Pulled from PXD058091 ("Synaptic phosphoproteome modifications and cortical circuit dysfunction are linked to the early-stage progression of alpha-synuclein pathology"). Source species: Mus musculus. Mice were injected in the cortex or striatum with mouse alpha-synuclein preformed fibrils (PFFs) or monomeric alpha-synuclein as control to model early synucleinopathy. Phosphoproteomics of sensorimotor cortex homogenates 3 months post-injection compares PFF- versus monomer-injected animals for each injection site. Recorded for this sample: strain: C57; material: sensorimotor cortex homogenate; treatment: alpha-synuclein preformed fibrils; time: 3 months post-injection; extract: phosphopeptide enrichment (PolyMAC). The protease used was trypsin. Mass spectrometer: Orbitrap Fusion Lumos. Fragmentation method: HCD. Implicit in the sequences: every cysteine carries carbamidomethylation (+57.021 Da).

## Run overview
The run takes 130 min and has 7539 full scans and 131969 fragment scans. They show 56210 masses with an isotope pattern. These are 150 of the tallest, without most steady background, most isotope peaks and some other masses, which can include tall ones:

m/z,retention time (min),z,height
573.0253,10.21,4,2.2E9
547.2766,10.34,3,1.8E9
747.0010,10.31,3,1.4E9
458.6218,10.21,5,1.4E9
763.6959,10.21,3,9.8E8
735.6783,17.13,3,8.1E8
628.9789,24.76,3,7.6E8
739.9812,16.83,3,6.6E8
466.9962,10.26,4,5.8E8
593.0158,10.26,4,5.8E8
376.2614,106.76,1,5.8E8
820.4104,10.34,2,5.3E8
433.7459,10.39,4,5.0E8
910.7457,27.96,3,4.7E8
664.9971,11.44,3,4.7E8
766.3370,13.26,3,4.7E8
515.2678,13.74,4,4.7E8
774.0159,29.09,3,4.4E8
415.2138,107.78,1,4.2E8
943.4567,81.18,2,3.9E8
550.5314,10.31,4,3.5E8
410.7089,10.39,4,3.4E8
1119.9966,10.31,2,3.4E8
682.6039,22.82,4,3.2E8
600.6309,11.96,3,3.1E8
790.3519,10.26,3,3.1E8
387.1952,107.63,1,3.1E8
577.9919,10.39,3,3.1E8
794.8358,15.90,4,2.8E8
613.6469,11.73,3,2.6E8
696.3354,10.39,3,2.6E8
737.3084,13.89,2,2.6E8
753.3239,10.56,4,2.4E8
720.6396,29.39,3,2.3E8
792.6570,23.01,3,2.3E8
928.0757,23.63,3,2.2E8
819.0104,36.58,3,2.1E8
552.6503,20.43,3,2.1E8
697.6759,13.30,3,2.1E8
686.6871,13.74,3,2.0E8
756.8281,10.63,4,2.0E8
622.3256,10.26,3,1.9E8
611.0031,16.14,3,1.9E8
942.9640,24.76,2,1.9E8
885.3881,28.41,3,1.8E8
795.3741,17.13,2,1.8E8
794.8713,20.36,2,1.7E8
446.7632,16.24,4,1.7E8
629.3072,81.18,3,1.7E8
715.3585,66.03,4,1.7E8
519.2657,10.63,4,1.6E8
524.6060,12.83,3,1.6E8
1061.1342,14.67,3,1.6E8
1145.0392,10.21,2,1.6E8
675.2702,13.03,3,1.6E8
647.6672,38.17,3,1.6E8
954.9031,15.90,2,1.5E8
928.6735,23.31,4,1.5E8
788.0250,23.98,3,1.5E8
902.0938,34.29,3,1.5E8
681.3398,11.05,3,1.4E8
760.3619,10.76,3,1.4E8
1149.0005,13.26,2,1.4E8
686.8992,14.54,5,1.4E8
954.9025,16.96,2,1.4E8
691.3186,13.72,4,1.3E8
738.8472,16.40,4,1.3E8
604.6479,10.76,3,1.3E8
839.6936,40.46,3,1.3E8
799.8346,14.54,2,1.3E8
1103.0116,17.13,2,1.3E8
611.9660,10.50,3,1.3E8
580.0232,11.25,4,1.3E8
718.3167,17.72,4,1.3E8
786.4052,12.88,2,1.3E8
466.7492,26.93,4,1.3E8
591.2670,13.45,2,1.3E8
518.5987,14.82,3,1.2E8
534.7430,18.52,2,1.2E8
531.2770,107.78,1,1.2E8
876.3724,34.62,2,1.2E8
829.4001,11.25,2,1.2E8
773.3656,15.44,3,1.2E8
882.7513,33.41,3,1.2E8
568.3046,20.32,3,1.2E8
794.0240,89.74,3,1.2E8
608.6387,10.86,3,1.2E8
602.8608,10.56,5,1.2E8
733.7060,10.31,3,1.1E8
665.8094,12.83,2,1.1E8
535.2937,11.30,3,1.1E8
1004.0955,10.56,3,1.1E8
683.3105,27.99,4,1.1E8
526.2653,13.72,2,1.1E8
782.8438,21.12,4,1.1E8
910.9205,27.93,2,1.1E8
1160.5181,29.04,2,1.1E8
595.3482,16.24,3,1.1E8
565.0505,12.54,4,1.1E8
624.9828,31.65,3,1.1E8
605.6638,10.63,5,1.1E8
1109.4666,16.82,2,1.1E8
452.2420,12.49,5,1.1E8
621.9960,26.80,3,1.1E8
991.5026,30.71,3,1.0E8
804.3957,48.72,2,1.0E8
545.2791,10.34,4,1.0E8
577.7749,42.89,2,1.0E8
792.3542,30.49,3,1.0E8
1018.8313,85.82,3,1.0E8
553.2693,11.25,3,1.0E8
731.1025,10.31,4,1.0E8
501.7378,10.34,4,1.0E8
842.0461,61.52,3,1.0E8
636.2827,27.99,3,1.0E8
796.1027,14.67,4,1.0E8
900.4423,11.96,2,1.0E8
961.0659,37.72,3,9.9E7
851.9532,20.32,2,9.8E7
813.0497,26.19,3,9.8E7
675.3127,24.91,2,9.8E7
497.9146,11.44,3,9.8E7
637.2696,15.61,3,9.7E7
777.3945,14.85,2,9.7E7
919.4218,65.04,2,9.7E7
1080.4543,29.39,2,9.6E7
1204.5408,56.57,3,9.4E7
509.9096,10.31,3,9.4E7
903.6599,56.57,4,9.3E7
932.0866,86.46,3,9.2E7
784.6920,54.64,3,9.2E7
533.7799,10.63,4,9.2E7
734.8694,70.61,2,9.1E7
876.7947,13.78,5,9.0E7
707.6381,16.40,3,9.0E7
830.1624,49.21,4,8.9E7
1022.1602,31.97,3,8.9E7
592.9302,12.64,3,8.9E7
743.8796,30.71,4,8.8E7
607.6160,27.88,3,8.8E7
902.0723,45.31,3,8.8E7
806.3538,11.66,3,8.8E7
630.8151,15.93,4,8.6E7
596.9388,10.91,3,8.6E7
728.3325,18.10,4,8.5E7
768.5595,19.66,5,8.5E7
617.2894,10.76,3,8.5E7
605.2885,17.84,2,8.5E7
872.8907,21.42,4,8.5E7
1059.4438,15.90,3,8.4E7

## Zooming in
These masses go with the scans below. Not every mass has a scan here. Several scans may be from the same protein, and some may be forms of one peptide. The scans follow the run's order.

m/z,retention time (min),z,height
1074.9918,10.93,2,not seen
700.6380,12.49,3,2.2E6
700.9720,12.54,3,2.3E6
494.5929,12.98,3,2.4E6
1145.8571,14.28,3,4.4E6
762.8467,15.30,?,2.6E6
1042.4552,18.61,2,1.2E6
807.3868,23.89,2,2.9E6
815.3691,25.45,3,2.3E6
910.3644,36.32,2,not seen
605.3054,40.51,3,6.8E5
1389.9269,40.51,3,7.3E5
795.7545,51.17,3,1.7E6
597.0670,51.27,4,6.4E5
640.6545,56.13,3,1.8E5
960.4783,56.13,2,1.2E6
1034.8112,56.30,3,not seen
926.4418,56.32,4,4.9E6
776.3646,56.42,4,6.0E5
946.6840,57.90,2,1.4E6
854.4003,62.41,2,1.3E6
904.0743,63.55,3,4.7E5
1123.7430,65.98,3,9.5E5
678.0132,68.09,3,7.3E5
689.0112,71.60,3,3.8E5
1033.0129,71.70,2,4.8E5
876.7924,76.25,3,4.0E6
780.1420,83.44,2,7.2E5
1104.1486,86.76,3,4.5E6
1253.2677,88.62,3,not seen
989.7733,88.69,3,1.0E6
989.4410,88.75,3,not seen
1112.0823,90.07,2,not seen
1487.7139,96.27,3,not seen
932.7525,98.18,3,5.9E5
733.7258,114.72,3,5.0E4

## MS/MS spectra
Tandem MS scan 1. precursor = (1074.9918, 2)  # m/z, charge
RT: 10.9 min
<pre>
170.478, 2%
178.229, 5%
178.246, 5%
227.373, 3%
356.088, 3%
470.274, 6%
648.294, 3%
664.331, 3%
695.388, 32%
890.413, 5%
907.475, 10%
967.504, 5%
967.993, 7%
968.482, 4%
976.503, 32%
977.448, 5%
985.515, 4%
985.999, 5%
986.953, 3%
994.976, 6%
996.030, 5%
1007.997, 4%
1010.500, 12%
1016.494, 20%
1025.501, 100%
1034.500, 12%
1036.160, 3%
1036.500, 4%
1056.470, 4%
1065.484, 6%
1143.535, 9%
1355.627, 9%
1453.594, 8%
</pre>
Assignment: GHAGGQRPEPSS(ph)PDGPAPPTR with an M+1 precursor - 0.85; GHAGGQRPEPS(ph)SPDGPAPPTR with an M+1 precursor - 0.05
Explained peaks, taking the likeliest candidate: 1025.50 prec-H3PO4++; 976.50 y10-H3PO4; 695.39 y7; 907.48 y9; 1355.63 b14-H3PO4; 1143.54 b12-H3PO4; 1453.59 b14; 1065.48 prec-H2O++; 470.27 y4; 977.45 y19++; 1056.47 y10-H2O; 664.33 b7

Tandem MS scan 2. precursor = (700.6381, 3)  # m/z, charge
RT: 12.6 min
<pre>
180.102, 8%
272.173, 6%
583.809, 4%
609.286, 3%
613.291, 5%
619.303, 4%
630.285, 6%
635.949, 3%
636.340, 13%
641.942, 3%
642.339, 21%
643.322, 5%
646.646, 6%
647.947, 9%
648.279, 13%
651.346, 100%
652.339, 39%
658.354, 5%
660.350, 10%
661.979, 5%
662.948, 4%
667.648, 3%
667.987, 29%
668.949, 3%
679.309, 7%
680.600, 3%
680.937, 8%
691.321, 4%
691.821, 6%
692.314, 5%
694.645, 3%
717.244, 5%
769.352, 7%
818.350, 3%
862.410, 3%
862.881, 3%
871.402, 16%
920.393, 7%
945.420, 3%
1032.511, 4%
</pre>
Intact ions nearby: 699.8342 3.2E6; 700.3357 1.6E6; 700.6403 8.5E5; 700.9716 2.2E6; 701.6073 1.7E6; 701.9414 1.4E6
Assignment: IM(ox)GFHRPGSGS(ph)EEENQTK - 0.30; IM(ox)GFHRPGS(ph)GSEEENQTK - 0.25; something unlisted - 0.45
Explained peaks, taking the likeliest candidate: 667.99 prec-H3PO4+++; 871.40 y16-H3PO4++; 180.10 y3-NH3++; 769.35 y14-H3PO4++; 920.39 y16++; 692.31 b13-H3PO4++; 619.30 y5; 818.35 y14++

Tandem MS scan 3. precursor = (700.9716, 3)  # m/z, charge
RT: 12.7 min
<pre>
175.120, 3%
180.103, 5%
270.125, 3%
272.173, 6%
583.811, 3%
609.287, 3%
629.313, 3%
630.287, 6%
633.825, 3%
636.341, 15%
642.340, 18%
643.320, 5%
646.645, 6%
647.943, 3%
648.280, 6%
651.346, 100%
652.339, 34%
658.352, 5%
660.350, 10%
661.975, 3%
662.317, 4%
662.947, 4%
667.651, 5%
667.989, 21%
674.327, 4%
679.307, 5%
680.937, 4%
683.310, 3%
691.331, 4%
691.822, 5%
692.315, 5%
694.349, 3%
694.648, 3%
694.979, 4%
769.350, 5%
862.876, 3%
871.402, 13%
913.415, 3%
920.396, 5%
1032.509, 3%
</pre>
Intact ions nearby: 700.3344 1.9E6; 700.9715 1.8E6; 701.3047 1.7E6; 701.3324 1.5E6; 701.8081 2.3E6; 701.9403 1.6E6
Assignment: IM(ox)GFHRPGSGS(ph)EEENQTK with an M+1 precursor - 0.25; IM(ox)GFHRPGS(ph)GSEEENQTK with an M+1 precursor - 0.20; IM(ox)GFHRPGSGSEEENQT(ph)K with an M+1 precursor - 0.15; something unlisted - 0.40
Explained peaks, taking the likeliest candidate: 871.40 y16-H3PO4++; 920.40 y16++; 692.32 b13-H3PO4++; 180.10 y3-NH3++; 769.35 y14-H3PO4++

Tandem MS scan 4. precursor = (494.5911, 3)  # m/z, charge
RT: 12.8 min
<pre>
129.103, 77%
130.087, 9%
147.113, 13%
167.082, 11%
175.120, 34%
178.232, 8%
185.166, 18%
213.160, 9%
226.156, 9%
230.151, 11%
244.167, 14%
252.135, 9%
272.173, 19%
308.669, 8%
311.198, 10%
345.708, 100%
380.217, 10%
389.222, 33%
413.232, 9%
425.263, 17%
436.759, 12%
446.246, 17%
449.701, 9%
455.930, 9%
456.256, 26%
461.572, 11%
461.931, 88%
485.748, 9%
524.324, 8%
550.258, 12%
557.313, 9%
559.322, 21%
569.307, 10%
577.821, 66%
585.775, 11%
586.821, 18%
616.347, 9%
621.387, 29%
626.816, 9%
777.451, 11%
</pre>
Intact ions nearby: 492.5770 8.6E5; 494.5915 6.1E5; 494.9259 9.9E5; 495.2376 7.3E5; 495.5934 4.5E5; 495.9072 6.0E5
Assignment: TKS(ph)RIEQGIVDR - 0.50; something unlisted - 0.50
Explained peaks: 461.93 prec-H3PO4+++; 577.82 y10-H3PO4++; 175.12 y1; 456.26 y8-H2O++; 559.32 y5; 230.15 b2; 626.82 y10++; 413.23 b7-H3PO4++

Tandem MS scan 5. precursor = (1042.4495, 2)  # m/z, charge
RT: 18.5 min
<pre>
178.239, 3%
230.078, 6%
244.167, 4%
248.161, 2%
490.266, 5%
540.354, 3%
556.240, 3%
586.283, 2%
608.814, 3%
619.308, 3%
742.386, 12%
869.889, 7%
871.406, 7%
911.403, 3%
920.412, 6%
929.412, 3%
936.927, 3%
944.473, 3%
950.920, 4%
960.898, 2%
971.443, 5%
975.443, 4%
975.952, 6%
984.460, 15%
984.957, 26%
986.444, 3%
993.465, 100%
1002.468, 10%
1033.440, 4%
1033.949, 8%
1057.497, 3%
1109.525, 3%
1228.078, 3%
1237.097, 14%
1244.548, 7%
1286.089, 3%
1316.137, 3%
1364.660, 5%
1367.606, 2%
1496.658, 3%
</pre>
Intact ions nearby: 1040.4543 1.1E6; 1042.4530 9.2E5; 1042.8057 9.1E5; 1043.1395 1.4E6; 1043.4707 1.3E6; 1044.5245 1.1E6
Assignment: IMGFHRPGSGS(ph)EEENQTK - 0.50; IMGFHRPGS(ph)GSEEENQTK - 0.40
Explained peaks, taking the likeliest candidate: 993.47 prec-H3PO4++; 742.39 b6; 1033.95 prec-NH3++; 869.89 b16-H3PO4++; 1244.55 y12-H3PO4; 871.41 y16-H3PO4++; 920.41 b17-H3PO4++; 490.27 y4; 1033.44 prec-H2O++; 1109.53 b11-H3PO4; 936.93 y17-H3PO4++; 1496.66 b14-H3PO4; 619.31 y5; 586.28 b5; 960.90 b17-NH3++; 248.16 y2

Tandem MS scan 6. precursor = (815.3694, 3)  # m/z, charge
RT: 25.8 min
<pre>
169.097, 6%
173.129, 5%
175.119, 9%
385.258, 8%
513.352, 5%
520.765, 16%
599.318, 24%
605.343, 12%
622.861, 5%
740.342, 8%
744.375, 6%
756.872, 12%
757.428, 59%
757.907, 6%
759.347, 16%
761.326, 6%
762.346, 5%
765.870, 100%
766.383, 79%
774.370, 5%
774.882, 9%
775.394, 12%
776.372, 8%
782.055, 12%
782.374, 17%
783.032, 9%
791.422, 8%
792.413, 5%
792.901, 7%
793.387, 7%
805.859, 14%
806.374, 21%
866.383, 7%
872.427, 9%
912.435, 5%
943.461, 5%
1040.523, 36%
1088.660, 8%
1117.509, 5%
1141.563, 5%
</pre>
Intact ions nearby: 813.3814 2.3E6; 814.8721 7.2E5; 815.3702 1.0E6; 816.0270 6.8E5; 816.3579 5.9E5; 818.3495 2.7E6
Assignment: SSPVNNHSS(ph)PSQTPALCPPETR with an M+1 precursor - 0.35; SS(ph)PVNNHSSPSQTPALCPPETR with an M+1 precursor - 0.20; S(ph)SPVNNHSSPSQTPALCPPETR with an M+1 precursor - 0.10; SSPVNNHS(ph)SPSQTPALCPPETR with an M+1 precursor - 0.10; something unlisted - 0.25
Explained peaks, taking the likeliest candidate: 1040.52 y9; 599.32 y5; 782.37 prec-H3PO4+++; 520.77 y9++; 759.35 y6; 872.43 y7; 175.12 y1; 943.46 y8; 1141.56 y10

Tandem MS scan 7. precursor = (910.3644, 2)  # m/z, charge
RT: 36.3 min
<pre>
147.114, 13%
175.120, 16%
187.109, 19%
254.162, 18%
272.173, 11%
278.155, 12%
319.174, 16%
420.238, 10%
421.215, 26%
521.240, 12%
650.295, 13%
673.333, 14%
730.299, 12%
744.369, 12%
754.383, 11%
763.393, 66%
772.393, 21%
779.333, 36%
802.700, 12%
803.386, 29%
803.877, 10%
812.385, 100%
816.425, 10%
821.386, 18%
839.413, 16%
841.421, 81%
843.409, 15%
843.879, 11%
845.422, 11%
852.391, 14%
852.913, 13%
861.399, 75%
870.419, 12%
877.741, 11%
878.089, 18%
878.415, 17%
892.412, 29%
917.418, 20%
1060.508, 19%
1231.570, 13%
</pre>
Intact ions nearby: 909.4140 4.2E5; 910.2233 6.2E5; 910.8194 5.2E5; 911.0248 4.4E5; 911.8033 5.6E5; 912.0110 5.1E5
Assignment: DVEM(ox)GNS(ph)VIEENEMK - 0.99
Explained peaks: 779.33 y6; 892.41 y7; 187.11 a2; 1060.51 y9-H3PO4; 1231.57 y11-H3PO4; 147.11 y1; 521.24 y4; 278.16 y2

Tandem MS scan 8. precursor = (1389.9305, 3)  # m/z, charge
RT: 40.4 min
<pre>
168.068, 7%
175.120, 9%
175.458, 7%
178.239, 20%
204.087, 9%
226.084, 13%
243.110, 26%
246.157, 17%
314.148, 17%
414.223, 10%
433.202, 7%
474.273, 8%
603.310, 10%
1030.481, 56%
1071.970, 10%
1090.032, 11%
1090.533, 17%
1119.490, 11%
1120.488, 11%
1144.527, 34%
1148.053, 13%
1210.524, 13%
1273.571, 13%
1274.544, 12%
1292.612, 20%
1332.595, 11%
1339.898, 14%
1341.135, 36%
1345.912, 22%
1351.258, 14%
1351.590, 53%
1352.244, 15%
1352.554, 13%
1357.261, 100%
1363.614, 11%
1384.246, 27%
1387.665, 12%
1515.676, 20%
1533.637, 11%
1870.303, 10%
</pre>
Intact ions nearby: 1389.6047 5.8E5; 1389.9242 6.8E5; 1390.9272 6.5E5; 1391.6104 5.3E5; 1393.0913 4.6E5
Assignment: NQATSASSEKDNDDDQS(ph)DKGTYTIELENPNSEEVEAR with an M+1 precursor - 0.35; NQATS(ph)ASSEKDNDDDQSDKGTYTIELENPNSEEVEAR with an M+1 precursor - 0.15; NQATSAS(ph)SEKDNDDDQSDKGTYTIELENPNSEEVEAR with an M+1 precursor - 0.10; NQATSASS(ph)EKDNDDDQSDKGTYTIELENPNSEEVEAR with an M+1 precursor - 0.10; something unlisted - 0.30
Explained peaks, taking the likeliest candidate: 1030.48 y9; 1144.53 y10; 243.11 b2; 246.16 y2; 314.15 b3; 1090.53 y19++ isotope; 1273.57 y11; 226.08 b2-NH3; 1120.49 b11 isotope; 1119.49 b11; 1090.03 y19++; 603.31 y5; 175.12 y1; 474.27 y4

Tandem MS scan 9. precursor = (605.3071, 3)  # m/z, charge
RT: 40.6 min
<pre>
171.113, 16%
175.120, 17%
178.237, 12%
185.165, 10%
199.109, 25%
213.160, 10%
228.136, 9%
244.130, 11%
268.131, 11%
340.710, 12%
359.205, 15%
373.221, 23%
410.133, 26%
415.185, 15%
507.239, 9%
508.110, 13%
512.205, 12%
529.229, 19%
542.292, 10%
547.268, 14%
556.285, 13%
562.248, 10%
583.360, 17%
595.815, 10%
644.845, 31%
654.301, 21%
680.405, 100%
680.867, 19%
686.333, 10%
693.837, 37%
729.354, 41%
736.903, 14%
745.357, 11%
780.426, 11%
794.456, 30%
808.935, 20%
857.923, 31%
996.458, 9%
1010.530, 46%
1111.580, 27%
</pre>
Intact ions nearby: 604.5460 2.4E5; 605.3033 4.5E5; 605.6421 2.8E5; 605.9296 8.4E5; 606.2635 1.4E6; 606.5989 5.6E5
Assignment: VGSLAGS(ph)SVFLNRSPSR - 0.40; VGSLAGSS(ph)VFLNRSPSR - 0.35; VGSLAGSSVFLNRS(ph)PSR - 0.15
Explained peaks, taking the likeliest candidate: 729.35 y13++; 693.84 y12++; 644.85 y12-H3PO4++; 857.92 y16++; 808.94 y16-H3PO4++; 175.12 y1; 359.21 y3; 736.90 y14-H3PO4++; 244.13 b3; 780.43 y15-H3PO4++

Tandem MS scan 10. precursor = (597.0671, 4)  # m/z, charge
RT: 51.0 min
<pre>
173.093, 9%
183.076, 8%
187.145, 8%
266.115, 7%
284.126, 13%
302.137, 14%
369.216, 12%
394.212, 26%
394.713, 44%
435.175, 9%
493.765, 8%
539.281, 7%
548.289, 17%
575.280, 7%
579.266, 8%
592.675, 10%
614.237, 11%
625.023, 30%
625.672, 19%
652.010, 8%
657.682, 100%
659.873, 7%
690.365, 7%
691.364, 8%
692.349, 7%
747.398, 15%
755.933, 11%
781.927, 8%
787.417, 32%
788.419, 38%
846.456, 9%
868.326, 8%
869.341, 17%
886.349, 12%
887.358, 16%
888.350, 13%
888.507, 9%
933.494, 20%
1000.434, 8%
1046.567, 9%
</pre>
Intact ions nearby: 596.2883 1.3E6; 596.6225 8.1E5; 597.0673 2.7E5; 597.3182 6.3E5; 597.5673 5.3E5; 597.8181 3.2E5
Assignment: EATLPPVS(ph)PPKAALSVDEVEKK - 0.90
Explained peaks: 657.68 y18+++; 933.49 y8; 747.40 y6; 302.14 b3; 284.13 b3-H2O; 755.93 y14++; 888.51 y17-H3PO4++; 846.46 y7; 173.09 a2; 183.08 b2-H2O

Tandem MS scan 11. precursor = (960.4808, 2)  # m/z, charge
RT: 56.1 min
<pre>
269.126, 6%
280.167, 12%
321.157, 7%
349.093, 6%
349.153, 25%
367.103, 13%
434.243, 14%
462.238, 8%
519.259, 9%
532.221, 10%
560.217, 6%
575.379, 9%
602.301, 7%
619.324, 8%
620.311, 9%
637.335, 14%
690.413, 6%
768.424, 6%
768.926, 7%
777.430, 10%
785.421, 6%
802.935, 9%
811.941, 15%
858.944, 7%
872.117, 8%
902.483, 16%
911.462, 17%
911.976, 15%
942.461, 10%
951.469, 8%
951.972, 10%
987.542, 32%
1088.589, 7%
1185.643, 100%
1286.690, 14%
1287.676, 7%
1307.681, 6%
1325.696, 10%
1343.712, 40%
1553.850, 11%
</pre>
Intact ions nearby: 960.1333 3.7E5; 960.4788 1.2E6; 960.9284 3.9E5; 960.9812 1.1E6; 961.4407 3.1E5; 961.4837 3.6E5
Assignment: QAS(ph)PLGTPTPEADTTLLK - 0.99
Explained peaks: 1185.64 y11; 1343.71 y13; 987.54 y9; 811.94 y16-H3PO4++; 637.34 b7-H3PO4; 1286.69 y12; 367.10 b3; 1553.85 y15; 1325.70 y13-H2O; 951.97 prec-NH3++; 777.43 y15++; 575.38 y5; 951.47 prec-H2O++; 768.93 y15-H2O++ isotope; 1088.59 y10; 560.22 b5-NH3; 768.42 y15-H2O++; 349.09 b3-H2O; 269.13 b3-H3PO4; 690.41 y6

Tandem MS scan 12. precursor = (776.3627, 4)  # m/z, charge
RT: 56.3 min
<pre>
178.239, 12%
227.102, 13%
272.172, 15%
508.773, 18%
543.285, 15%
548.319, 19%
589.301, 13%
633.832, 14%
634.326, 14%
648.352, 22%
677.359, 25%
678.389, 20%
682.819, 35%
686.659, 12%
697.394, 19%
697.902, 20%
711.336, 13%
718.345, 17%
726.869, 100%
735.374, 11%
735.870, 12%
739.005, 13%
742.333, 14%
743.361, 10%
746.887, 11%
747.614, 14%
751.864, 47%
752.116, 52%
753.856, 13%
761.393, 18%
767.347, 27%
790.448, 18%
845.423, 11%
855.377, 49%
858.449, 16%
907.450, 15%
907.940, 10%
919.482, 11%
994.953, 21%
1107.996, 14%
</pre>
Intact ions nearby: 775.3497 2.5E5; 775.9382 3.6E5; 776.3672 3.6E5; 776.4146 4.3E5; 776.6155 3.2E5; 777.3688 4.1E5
Assignment: ALQSHSSPECKEEPEPLS(ph)PELEYIPR - 0.90
Explained peaks: 752.12 prec-H3PO4++++ isotope; 855.38 b15++; 751.86 prec-H3PO4++++; 677.36 y5; 648.35 y11-H3PO4++; 994.95 b18-H3PO4++; 548.32 y4; 761.39 y13-H3PO4++; 790.45 y6; 508.77 y8++; 272.17 y2; 543.29 y9-H3PO4++; 742.33 b13++; 1108.00 b20-H3PO4++; 711.34 b7; 919.48 y7

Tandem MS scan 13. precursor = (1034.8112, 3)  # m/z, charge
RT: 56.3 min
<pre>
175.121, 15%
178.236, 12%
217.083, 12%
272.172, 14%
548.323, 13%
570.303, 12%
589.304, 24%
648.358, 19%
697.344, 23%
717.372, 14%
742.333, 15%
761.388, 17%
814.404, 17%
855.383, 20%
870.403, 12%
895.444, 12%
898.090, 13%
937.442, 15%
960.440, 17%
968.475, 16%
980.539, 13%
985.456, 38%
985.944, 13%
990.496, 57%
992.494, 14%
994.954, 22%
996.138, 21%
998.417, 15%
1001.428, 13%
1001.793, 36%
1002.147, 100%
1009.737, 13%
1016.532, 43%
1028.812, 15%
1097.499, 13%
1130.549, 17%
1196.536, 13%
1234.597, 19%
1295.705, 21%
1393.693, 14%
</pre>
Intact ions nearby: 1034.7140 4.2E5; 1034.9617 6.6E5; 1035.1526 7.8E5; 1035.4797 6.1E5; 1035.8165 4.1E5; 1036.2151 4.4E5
The same neutral mass as scan 12, at another charge and at about the same time. Shared peaks include that scan's b13++, b15++, y2 and y4.
Assignment: ALQSHSSPECKEEPEPLS(ph)PELEYIPR - 0.90
Explained peaks: 1002.15 prec-H3PO4+++; 1016.53 y8; 697.34 y11++; 994.95 b18-H3PO4++; 1295.71 y11-H3PO4; 855.38 b15++; 648.36 y11-H3PO4++; 1234.60 y21-H3PO4++; 761.39 y13-H3PO4++; 960.44 b17++; 742.33 b13++; 175.12 y1; 1028.81 prec-H2O+++; 937.44 b9; 272.17 y2; 1393.69 y11; 1196.54 y19++; 548.32 y4

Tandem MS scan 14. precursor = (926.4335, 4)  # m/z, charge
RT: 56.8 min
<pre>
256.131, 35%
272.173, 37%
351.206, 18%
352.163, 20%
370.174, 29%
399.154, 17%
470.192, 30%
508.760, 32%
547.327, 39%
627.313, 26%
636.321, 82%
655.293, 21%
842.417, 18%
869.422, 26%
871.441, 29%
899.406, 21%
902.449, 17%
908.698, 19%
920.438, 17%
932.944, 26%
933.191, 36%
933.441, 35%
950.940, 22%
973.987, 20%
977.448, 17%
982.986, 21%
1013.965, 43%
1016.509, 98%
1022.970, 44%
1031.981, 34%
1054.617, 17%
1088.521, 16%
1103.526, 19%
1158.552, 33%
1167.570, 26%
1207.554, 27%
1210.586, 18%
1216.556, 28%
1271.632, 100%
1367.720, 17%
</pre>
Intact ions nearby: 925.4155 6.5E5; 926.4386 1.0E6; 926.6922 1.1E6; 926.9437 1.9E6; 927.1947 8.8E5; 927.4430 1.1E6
Assignment: EGS(ph)PLKEESLAREDSPLGSPGSQPGTPDEQPVFGK - 0.30; EGSPLKEESLAREDS(ph)PLGSPGSQPGTPDEQPVFGK - 0.20; EGSPLKEES(ph)LAREDSPLGSPGSQPGTPDEQPVFGK - 0.05; EGSPLKEESLAREDSPLGS(ph)PGSQPGTPDEQPVFGK - 0.05; something unlisted - 0.40
Explained peaks, taking the likeliest candidate: 1271.63 y12; 1016.51 y9; 636.32 y12++; 1022.97 b19-H2O++; 547.33 y5; 256.13 internal PGT; 1031.98 b19++; 508.76 y9++; 470.19 internal PDEQ; 370.17 internal PGSQ; 1216.56 b23++; 1207.55 b23-H2O++; 1167.57 b23-H3PO4++; 627.31 y12-H2O++; 950.94 b17-H2O++; 982.99 b19-H3PO4++; 351.21 y3

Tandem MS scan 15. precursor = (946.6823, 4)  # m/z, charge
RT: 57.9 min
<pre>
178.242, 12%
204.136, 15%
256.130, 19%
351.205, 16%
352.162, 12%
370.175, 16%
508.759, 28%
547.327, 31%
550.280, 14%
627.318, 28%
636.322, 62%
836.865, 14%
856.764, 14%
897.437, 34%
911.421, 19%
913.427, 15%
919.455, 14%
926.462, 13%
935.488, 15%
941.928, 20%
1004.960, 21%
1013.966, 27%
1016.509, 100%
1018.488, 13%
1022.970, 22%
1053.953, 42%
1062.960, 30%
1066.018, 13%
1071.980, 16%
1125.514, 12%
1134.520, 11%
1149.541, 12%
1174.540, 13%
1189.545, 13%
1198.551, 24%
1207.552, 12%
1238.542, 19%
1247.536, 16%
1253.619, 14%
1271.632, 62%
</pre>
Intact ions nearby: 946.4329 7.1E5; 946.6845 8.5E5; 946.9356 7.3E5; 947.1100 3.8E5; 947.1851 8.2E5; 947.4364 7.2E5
Assignment: EGS(ph)PLKEESLAREDS(ph)PLGSPGSQPGTPDEQPVFGK with an M+1 precursor - 0.25; EGS(ph)PLKEESLAREDSPLGS(ph)PGSQPGTPDEQPVFGK with an M+1 precursor - 0.15; EGSPLKEESLAREDS(ph)PLGS(ph)PGSQPGTPDEQPVFGK with an M+1 precursor - 0.10; something unlisted - 0.50
Explained peaks, taking the likeliest candidate: 1016.51 y9; 1271.63 y12; 636.32 y12++; 547.33 y5; 1062.96 b19-H2O++; 627.32 y12-H2O++; 508.76 y9++; 1022.97 b19-H3PO4++; 941.93 prec-H2O++++; 256.13 internal PGT; 1247.54 b23-H2O++; 351.21 y3; 370.18 internal PGSQ; 204.14 y2; 919.46 y8; 1253.62 y12-H2O; 550.28 y10-H2O++; 1207.55 b23-H3PO4++

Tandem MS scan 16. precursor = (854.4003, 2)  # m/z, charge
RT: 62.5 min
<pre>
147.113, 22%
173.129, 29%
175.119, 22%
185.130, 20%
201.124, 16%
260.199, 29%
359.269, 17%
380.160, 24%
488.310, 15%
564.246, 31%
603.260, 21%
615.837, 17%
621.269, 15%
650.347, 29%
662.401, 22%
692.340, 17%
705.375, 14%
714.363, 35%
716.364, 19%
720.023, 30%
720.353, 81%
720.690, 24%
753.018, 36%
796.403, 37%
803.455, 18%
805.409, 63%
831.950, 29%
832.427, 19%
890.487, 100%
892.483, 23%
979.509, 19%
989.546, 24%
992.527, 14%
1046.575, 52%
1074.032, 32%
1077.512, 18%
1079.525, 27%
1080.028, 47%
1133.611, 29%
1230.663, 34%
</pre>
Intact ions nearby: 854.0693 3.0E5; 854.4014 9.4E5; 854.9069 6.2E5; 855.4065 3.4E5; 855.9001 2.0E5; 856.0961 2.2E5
Assignment: (pyro)-QAQS(ph)PSGVSSEVEVLK - 0.99
Explained peaks: 890.49 y8; 805.41 prec-H3PO4++; 1046.58 y10; 1230.66 y12; 564.25 b6-H3PO4; 650.35 y13-H3PO4++; 1133.61 y11; 260.20 y2; 989.55 y9; 380.16 b4-H3PO4; 147.11 y1; 803.46 y7; 359.27 y3; 615.84 y12++; 621.27 b7-H3PO4; 488.31 y4

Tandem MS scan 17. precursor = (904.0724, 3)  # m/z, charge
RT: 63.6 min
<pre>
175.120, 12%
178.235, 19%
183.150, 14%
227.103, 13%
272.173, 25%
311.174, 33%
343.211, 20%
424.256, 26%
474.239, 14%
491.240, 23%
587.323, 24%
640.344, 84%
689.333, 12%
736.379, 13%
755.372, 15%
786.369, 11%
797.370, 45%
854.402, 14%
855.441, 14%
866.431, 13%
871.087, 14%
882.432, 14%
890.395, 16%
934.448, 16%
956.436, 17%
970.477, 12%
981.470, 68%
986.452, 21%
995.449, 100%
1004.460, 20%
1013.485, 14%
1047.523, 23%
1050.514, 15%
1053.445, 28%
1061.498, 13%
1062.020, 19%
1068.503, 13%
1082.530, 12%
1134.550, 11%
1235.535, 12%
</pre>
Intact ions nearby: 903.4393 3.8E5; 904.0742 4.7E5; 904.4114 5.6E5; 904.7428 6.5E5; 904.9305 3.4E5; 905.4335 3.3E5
Assignment: GAIYSIPISEDGGGGS(ph)STPEDPAEAPR - 0.25; GAIYSIPISEDGGGGSS(ph)TPEDPAEAPR - 0.25; GAIYSIPIS(ph)EDGGGGSSTPEDPAEAPR - 0.25; GAIYS(ph)IPISEDGGGGSSTPEDPAEAPR - 0.05; something unlisted - 0.20
Explained peaks, taking the likeliest candidate: 640.34 y6; 981.47 y9; 1053.45 y21++; 272.17 y2; 587.32 b6-H2O; 491.24 y9++; 1004.46 y21-H3PO4++; 343.21 y3; 755.37 y7; 474.24 b5-H2O; 175.12 y1

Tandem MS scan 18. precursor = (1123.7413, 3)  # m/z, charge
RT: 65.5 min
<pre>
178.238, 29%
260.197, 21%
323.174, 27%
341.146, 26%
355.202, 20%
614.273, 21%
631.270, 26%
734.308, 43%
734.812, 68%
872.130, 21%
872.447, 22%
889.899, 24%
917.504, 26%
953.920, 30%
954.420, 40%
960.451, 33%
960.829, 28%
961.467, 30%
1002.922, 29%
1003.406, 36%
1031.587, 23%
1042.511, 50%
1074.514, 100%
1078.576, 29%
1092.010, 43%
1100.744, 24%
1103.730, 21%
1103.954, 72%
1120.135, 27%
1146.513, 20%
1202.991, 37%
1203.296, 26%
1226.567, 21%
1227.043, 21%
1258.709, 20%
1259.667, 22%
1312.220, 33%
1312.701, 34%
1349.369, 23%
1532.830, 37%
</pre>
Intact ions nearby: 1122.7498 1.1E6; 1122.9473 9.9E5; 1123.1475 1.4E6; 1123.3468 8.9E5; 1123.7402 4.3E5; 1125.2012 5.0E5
Assignment: no confident match

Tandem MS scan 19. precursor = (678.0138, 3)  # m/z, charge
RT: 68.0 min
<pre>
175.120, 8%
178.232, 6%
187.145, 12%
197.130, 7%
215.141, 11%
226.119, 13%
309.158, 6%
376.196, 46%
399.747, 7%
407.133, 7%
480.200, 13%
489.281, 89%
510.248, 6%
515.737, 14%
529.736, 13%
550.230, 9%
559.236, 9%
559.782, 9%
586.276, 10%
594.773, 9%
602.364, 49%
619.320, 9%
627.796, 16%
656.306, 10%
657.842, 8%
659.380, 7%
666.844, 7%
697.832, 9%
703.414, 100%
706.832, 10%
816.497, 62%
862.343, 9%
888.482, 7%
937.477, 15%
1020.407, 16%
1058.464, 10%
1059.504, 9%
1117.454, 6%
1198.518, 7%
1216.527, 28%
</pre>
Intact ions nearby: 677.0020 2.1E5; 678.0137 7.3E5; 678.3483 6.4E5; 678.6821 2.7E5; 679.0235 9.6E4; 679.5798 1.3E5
Assignment: GTPQT(ph)PKDDPVLTLLSNR - 0.95
Explained peaks: 703.41 y6; 489.28 y4; 816.50 y7; 602.36 y5; 376.20 y3; 1216.53 b11; 1020.41 b9; 937.48 y16++; 226.12 internal PQ; 187.15 internal LT-CO; 215.14 internal LT; 656.31 b12-H2O++; 706.83 b13-H2O++; 559.24 b10++; 550.23 b10-H2O++; 559.78 b11-H3PO4++; 175.12 y1; 399.75 y7-H2O++; 888.48 y16-H3PO4++; 197.13 internal PV; 666.84 b13-H3PO4++; 407.13 internal PQT(ph); 1198.52 b11-H2O; 510.25 b10-H3PO4++; 1117.45 b10

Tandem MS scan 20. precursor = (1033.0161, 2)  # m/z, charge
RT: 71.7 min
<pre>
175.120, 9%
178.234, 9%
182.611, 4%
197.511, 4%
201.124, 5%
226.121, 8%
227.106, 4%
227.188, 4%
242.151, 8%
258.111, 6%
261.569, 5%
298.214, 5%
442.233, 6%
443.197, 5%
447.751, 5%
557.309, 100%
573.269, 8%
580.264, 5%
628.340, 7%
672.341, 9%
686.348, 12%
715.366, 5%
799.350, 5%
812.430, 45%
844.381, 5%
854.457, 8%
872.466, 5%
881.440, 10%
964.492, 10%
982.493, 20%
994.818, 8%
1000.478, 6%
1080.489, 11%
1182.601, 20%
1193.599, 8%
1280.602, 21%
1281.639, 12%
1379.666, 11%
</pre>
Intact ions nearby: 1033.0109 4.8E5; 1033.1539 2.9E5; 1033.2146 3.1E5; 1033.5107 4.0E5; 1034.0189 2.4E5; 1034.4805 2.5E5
Assignment: LAIQEMVSLTS(ph)PSAPPTSR - 0.95
Explained peaks: 557.31 y5; 812.43 y8; 1280.60 y12; 982.49 y10-H3PO4; 1182.60 y12-H3PO4; 686.35 b6; 1080.49 y10; 1379.67 y13; 881.44 y9-H3PO4; 175.12 y1; 242.15 internal IQ; 854.46 b8-H2O; 628.34 y6; 258.11 internal QE; 442.23 y4-H2O; 298.21 b3; 872.47 b8; 715.37 y7; 201.12 internal SL

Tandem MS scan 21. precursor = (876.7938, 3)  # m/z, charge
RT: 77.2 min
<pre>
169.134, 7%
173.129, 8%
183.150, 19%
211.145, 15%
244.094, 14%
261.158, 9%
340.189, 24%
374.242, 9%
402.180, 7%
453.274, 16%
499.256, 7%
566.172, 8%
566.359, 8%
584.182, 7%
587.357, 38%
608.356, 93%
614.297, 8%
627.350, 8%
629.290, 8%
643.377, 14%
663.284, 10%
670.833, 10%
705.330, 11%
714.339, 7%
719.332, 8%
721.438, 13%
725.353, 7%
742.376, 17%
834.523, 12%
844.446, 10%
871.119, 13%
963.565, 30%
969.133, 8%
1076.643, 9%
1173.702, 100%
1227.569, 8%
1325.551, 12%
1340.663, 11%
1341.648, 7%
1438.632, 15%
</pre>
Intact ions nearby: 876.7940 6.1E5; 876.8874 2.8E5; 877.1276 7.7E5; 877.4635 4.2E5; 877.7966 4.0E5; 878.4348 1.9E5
Assignment: QGS(ph)FTIDKPSSNIPIELIPHINK - 0.45; QGSFTIDKPS(ph)SNIPIELIPHINK - 0.20; QGSFTIDKPSS(ph)NIPIELIPHINK - 0.15; QGSFT(ph)IDKPSSNIPIELIPHINK - 0.15
Explained peaks, taking the likeliest candidate: 1173.70 y10; 608.36 y5; 587.36 y10++; 963.57 y8; 340.19 internal PIE; 183.15 internal IP-CO; 453.27 internal IPIE; 1438.63 b13-NH3; 211.15 internal IP; 721.44 y6; 871.12 prec-NH3+++; 1325.55 b12-NH3; 834.52 y7; 663.28 b12-NH3++; 374.24 y3; 261.16 y2; 1076.64 y9; 719.33 b13-H2O++; 566.36 internal PIELI; 499.26 internal PSSNI; 584.18 b5-NH3; 402.18 b4-H3PO4

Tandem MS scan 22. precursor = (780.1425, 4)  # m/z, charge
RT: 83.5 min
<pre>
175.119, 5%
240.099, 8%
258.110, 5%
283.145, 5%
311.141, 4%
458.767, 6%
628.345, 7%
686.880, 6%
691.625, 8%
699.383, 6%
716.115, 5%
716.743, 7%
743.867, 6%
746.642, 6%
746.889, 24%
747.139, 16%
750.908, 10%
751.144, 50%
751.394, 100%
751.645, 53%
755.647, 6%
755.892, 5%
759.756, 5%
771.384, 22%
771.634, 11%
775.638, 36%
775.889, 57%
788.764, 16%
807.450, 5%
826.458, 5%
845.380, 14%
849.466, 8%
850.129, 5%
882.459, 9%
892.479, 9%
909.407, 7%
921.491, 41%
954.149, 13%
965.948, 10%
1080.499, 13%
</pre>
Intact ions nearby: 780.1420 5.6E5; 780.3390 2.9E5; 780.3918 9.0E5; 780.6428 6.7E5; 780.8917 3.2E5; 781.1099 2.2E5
Assignment: EQS(ph)ESLSELRQHLQLVEDETELLRR - 0.40; EQSES(ph)LSELRQHLQLVEDETELLRR - 0.30; EQSESLS(ph)ELRQHLQLVEDETELLRR - 0.15
Explained peaks, taking the likeliest candidate: 775.89 prec-NH3++++; 775.64 prec-H2O++++; 788.76 y19+++; 954.15 y23+++; 750.91 y12++; 240.10 b2-H2O; 716.74 y17+++; 755.65 prec-H3PO4++++; 458.77 y7++; 686.88 y11++; 755.89 prec-H3PO4++++ isotope; 826.46 y20+++; 807.45 y13++; 258.11 b2; 759.76 y18+++; 175.12 y1

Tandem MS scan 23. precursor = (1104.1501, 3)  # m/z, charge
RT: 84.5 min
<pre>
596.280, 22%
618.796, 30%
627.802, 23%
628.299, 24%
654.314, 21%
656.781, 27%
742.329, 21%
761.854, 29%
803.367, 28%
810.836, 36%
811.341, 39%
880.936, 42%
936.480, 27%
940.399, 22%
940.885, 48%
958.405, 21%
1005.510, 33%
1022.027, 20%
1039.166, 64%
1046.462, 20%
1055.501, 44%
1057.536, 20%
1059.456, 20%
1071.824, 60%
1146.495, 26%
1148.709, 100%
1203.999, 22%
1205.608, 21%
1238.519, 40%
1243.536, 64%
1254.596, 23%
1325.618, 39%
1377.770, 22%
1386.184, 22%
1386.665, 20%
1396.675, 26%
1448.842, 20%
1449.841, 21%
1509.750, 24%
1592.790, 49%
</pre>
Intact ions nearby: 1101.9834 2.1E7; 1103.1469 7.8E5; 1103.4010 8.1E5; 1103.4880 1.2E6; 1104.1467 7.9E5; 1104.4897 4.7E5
Assignment: RPEFFTFGGNTAALT(ph)PLS(ph)PSTSENCSAYK - 0.90
Explained peaks: 1243.54 y11; 1592.79 b15-H3PO4; 811.34 y14++ isotope; 1325.62 b12; 810.84 y14++; 618.80 b11-H2O++; 761.85 y14-H3PO4++; 656.78 y12-H3PO4++; 1146.50 y10; 1396.68 b13; 628.30 b11++ isotope; 1509.75 b14; 1254.60 b11; 627.80 b11++; 940.40 y8-H2O; 654.31 b12-H2O++; 958.41 y8; 742.33 y6; 1059.46 y9

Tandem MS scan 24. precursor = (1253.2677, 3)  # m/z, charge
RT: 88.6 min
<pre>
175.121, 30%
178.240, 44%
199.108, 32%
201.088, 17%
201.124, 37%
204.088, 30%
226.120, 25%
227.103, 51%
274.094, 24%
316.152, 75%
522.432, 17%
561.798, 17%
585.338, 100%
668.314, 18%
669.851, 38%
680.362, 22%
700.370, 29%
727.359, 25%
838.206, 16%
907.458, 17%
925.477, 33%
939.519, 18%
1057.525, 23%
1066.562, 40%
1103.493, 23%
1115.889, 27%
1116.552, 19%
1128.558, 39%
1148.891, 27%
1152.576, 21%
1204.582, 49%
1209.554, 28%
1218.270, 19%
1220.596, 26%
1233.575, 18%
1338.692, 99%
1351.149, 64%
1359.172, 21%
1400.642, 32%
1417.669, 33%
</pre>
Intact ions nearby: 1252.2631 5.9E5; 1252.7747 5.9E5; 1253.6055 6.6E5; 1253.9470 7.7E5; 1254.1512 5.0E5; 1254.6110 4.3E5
Assignment: AEPTPLASSAPPAGSLYSS(ph)PVNSSAPLAEDIDPELAR - 0.25; AEPTPLASSAPPAGSLYSSPVNS(ph)SAPLAEDIDPELAR - 0.20; AEPTPLASSAPPAGSLYSSPVNSS(ph)APLAEDIDPELAR - 0.15; AEPTPLASSAPPAGSLY(ph)SSPVNSSAPLAEDIDPELAR - 0.10; something unlisted - 0.30
Explained peaks, taking the likeliest candidate: 585.34 y5; 1338.69 y12; 1128.56 y10; 669.85 y12++; 925.48 b10; 175.12 y1; 700.37 y6; 1220.60 prec-H3PO4+++; 226.12 internal PAG; 1057.53 y9; 680.36 b7; 907.46 b10-H2O; 201.09 b2

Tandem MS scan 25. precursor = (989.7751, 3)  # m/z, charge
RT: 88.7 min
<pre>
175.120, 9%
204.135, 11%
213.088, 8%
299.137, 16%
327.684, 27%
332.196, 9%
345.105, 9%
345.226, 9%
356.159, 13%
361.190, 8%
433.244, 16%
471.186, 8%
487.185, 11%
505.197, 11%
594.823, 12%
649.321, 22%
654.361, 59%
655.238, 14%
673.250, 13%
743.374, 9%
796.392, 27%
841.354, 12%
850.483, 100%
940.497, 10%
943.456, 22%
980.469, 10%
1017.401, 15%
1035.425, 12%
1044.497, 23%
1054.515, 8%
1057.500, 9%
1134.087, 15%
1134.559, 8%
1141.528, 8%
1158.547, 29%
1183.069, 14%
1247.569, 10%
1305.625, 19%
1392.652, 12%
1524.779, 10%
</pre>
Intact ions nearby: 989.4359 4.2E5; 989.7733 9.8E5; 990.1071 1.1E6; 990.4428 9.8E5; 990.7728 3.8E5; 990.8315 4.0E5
Assignment: no peptide assigned

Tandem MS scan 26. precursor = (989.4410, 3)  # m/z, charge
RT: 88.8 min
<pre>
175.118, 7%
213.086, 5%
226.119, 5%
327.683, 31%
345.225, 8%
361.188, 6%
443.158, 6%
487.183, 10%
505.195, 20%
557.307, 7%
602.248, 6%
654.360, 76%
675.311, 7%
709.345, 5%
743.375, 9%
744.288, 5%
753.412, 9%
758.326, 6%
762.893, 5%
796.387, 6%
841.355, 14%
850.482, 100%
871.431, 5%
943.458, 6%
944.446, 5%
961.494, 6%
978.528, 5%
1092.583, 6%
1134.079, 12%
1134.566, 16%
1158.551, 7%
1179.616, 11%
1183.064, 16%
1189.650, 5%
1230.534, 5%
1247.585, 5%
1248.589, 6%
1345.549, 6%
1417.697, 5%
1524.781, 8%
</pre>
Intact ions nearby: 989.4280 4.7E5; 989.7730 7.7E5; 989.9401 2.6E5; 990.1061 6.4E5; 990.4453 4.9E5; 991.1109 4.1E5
Assignment: unassigned

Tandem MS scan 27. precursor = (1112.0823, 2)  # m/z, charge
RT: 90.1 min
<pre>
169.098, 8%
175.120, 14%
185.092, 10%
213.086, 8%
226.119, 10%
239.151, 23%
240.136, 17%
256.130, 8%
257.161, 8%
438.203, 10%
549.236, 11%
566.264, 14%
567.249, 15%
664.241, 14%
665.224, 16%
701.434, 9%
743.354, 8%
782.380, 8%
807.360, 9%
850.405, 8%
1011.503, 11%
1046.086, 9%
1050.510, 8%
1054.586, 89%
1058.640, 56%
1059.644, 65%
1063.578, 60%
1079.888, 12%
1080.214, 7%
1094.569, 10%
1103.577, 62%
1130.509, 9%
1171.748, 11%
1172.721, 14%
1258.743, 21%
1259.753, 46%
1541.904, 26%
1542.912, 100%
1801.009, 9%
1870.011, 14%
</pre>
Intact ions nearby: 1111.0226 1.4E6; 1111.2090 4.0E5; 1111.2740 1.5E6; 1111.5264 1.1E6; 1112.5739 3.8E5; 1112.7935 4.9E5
Assignment: QKS(ph)EEPSVSLPFLQTALLR - 0.90
Explained peaks: 1059.64 y9 isotope; 1103.58 prec-NH3++; 1058.64 y9; 1541.90 y14; 239.15 b2-H2O; 1258.74 y11; 240.14 b2-NH3; 665.22 b5-NH3; 175.12 y1; 664.24 b5-H2O; 701.43 y6; 257.16 b2

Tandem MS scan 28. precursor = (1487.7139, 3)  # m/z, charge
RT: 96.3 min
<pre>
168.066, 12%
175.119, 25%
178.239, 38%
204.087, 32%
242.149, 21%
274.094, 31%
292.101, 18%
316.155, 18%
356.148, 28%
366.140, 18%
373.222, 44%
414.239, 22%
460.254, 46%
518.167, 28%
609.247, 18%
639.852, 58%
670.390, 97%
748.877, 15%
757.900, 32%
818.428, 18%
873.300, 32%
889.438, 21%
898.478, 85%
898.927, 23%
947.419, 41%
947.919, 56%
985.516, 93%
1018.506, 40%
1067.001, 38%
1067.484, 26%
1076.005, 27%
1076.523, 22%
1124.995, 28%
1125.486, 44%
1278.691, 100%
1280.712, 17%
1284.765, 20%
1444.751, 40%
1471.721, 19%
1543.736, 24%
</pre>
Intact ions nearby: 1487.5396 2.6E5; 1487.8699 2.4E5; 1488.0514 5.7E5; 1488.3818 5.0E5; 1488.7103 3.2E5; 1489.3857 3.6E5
Assignment: QLTACPELPHNVQEILGLAQPEEPSS(ph)PS(ph)PPVSPMPLSPTR - 0.75; QLTACPELPHNVQEILGLAQPEEPS(ph)SPS(ph)PPVSPMPLSPTR - 0.10; something unlisted - 0.15
Explained peaks, taking the likeliest candidate: 1278.69 y12; 670.39 y6; 985.52 y9; 898.48 y8; 639.85 y12++; 947.92 y17++ isotope; 460.25 y4; 373.22 y3; 947.42 y17++; 1444.75 y14-H3PO4; 356.15 internal PEE; 1125.00 y20++; 1076.01 y20-H3PO4++; 175.12 y1; 414.24 b4; 242.15 b2; 1471.72 b13-NH3

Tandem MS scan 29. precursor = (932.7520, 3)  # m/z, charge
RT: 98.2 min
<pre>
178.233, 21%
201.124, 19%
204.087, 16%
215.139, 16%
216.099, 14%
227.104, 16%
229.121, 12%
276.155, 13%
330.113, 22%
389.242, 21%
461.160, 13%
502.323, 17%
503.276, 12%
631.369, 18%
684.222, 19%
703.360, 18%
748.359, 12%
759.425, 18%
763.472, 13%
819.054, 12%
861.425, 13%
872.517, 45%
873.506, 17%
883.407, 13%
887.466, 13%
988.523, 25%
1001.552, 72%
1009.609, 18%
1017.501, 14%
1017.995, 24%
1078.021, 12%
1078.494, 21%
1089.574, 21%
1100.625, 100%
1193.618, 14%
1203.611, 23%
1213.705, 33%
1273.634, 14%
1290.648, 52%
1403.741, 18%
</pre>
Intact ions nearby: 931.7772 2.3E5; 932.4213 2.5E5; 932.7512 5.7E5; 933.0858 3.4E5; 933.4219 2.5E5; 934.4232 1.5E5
Assignment: LSN(deam)GS(ph)IDS(ph)TDDTSQIVELQELLEK with an M+1 precursor - 0.60; LSNGS(ph)IDSTDDTS(ph)QIVELQELLEK with an M+2 precursor - 0.05; something unlisted - 0.35
Explained peaks, taking the likeliest candidate: 1100.63 y9; 1001.55 y8; 872.52 y7; 1213.71 y10; 389.24 y3; 201.12 b2; 759.43 y6; 631.37 y5; 502.32 y4; 216.10 internal SQ; 276.16 y2; 229.12 internal ID

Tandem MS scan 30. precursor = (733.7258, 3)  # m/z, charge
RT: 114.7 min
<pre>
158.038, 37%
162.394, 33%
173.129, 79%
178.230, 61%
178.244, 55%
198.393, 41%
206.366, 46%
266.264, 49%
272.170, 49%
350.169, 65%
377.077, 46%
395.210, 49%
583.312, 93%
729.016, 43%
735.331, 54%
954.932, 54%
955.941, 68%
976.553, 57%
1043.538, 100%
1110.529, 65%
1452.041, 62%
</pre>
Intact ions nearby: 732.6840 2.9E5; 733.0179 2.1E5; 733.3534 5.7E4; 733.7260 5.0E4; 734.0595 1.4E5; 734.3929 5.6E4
Assignment: none found

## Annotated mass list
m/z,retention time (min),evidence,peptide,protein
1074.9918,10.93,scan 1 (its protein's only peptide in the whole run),GHAGGQRPEPSS(ph)PDGPAPPTR with an M+1 precursor (site uncertain),Rem2 (rests on one peptide)
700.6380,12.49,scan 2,IM(ox)GFHRPGSGS(ph)EEENQTK (only a guess),"Camlg, if the peptide is right"
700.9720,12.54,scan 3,IM(ox)GFHRPGSGS(ph)EEENQTK with an M+1 precursor (only a guess),"Camlg, if the peptide is right"
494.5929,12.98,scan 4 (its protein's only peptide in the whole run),TKS(ph)RIEQGIVDR (uncertain),"Lrrc8a, if the peptide is right (rests on one peptide)"
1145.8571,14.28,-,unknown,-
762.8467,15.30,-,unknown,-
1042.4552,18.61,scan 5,IMGFHRPGSGS(ph)EEENQTK (site uncertain),Camlg
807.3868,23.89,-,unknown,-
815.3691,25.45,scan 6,SSPVNNHSS(ph)PSQTPALCPPETR with an M+1 precursor (only a guess),"Cep170, if the peptide is right"
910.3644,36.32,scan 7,DVEM(ox)GNS(ph)VIEENEMK,Slc1a3
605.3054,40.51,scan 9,VGSLAGS(ph)SVFLNRSPSR (site uncertain),Cnnm1
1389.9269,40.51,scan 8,NQATSASSEKDNDDDQS(ph)DKGTYTIELENPNSEEVEAR with an M+1 precursor (only a guess),"Cep170, if the peptide is right"
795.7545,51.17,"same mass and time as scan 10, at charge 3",EATLPPVS(ph)PPKAALSVDEVEKK,Eif4g1
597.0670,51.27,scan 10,EATLPPVS(ph)PPKAALSVDEVEKK,Eif4g1
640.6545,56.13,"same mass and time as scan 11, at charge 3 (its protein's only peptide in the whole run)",QAS(ph)PLGTPTPEADTTLLK,Rem2 (rests on one peptide)
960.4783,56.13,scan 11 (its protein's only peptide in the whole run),QAS(ph)PLGTPTPEADTTLLK,Rem2 (rests on one peptide)
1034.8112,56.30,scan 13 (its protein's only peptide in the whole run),ALQSHSSPECKEEPEPLS(ph)PELEYIPR,Pnkd (rests on one peptide)
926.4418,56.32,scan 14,EGS(ph)PLKEESLAREDSPLGSPGSQPGTPDEQPVFGK (only a guess),"Ermn, if the peptide is right"
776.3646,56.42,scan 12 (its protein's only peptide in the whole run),ALQSHSSPECKEEPEPLS(ph)PELEYIPR,Pnkd (rests on one peptide)
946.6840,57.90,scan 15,EGS(ph)PLKEESLAREDS(ph)PLGSPGSQPGTPDEQPVFGK with an M+1 precursor (only a guess),"Ermn, if the peptide is right"
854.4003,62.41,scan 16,(pyro)-QAQS(ph)PSGVSSEVEVLK,Ppfia2
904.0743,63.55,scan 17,GAIYSIPISEDGGGGS(ph)STPEDPAEAPR (site uncertain),Bcan
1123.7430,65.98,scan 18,unknown,-
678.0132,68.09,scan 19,GTPQT(ph)PKDDPVLTLLSNR,Cnnm1
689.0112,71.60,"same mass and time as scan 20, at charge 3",LAIQEMVSLTS(ph)PSAPPTSR,Ppfia2
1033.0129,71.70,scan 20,LAIQEMVSLTS(ph)PSAPPTSR,Ppfia2
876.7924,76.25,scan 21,QGS(ph)FTIDKPSSNIPIELIPHINK (site uncertain),Cep170
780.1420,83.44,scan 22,EQS(ph)ESLSELRQHLQLVEDETELLRR (site uncertain),Mtcl3
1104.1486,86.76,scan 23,RPEFFTFGGNTAALT(ph)PLS(ph)PSTSENCSAYK,Trappc8
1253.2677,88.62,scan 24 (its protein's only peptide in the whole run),AEPTPLASSAPPAGSLYSS(ph)PVNSSAPLAEDIDPELAR (only a guess),"Hgs, if the peptide is right (rests on one peptide)"
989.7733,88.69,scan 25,unknown,-
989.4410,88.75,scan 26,unknown,-
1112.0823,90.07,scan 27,QKS(ph)EEPSVSLPFLQTALLR,Cep170
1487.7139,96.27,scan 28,QLTACPELPHNVQEILGLAQPEEPSS(ph)PS(ph)PPVSPMPLSPTR (site uncertain),Tbc1d17
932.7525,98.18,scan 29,LSN(deam)GS(ph)IDS(ph)TDDTSQIVELQELLEK with an M+1 precursor (uncertain),"Ppfia2, if the peptide is right"
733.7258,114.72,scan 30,unknown,-

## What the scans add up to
- Scans 1 and 11: 2 peptides of GTP-binding protein REM 2 (Rem2, Q8VEL9). These scans cover residues 25-42 and 285-305 of its 341 residues.
- Scans 9 and 19: 2 peptides of Metal transporter CNNM1 (Cnnm1, Q0GA42). These scans cover residues 716-732 and 820-837 of its 951 residues.
- Scans 16 and 20: 2 peptides of Liprin-alpha-2 (Ppfia2, Q8BSS9). These scans cover residues 160-175 and 956-974 of its 1257 residues. Scan 29 may belong here too.
- Scans 21 and 27: 2 peptides of Centrosomal protein of 170 kDa (Cep170, Q6A065). These scans cover residues 441-459 and 827-849 of its 1588 residues. Scans 6 and 8 may belong here too.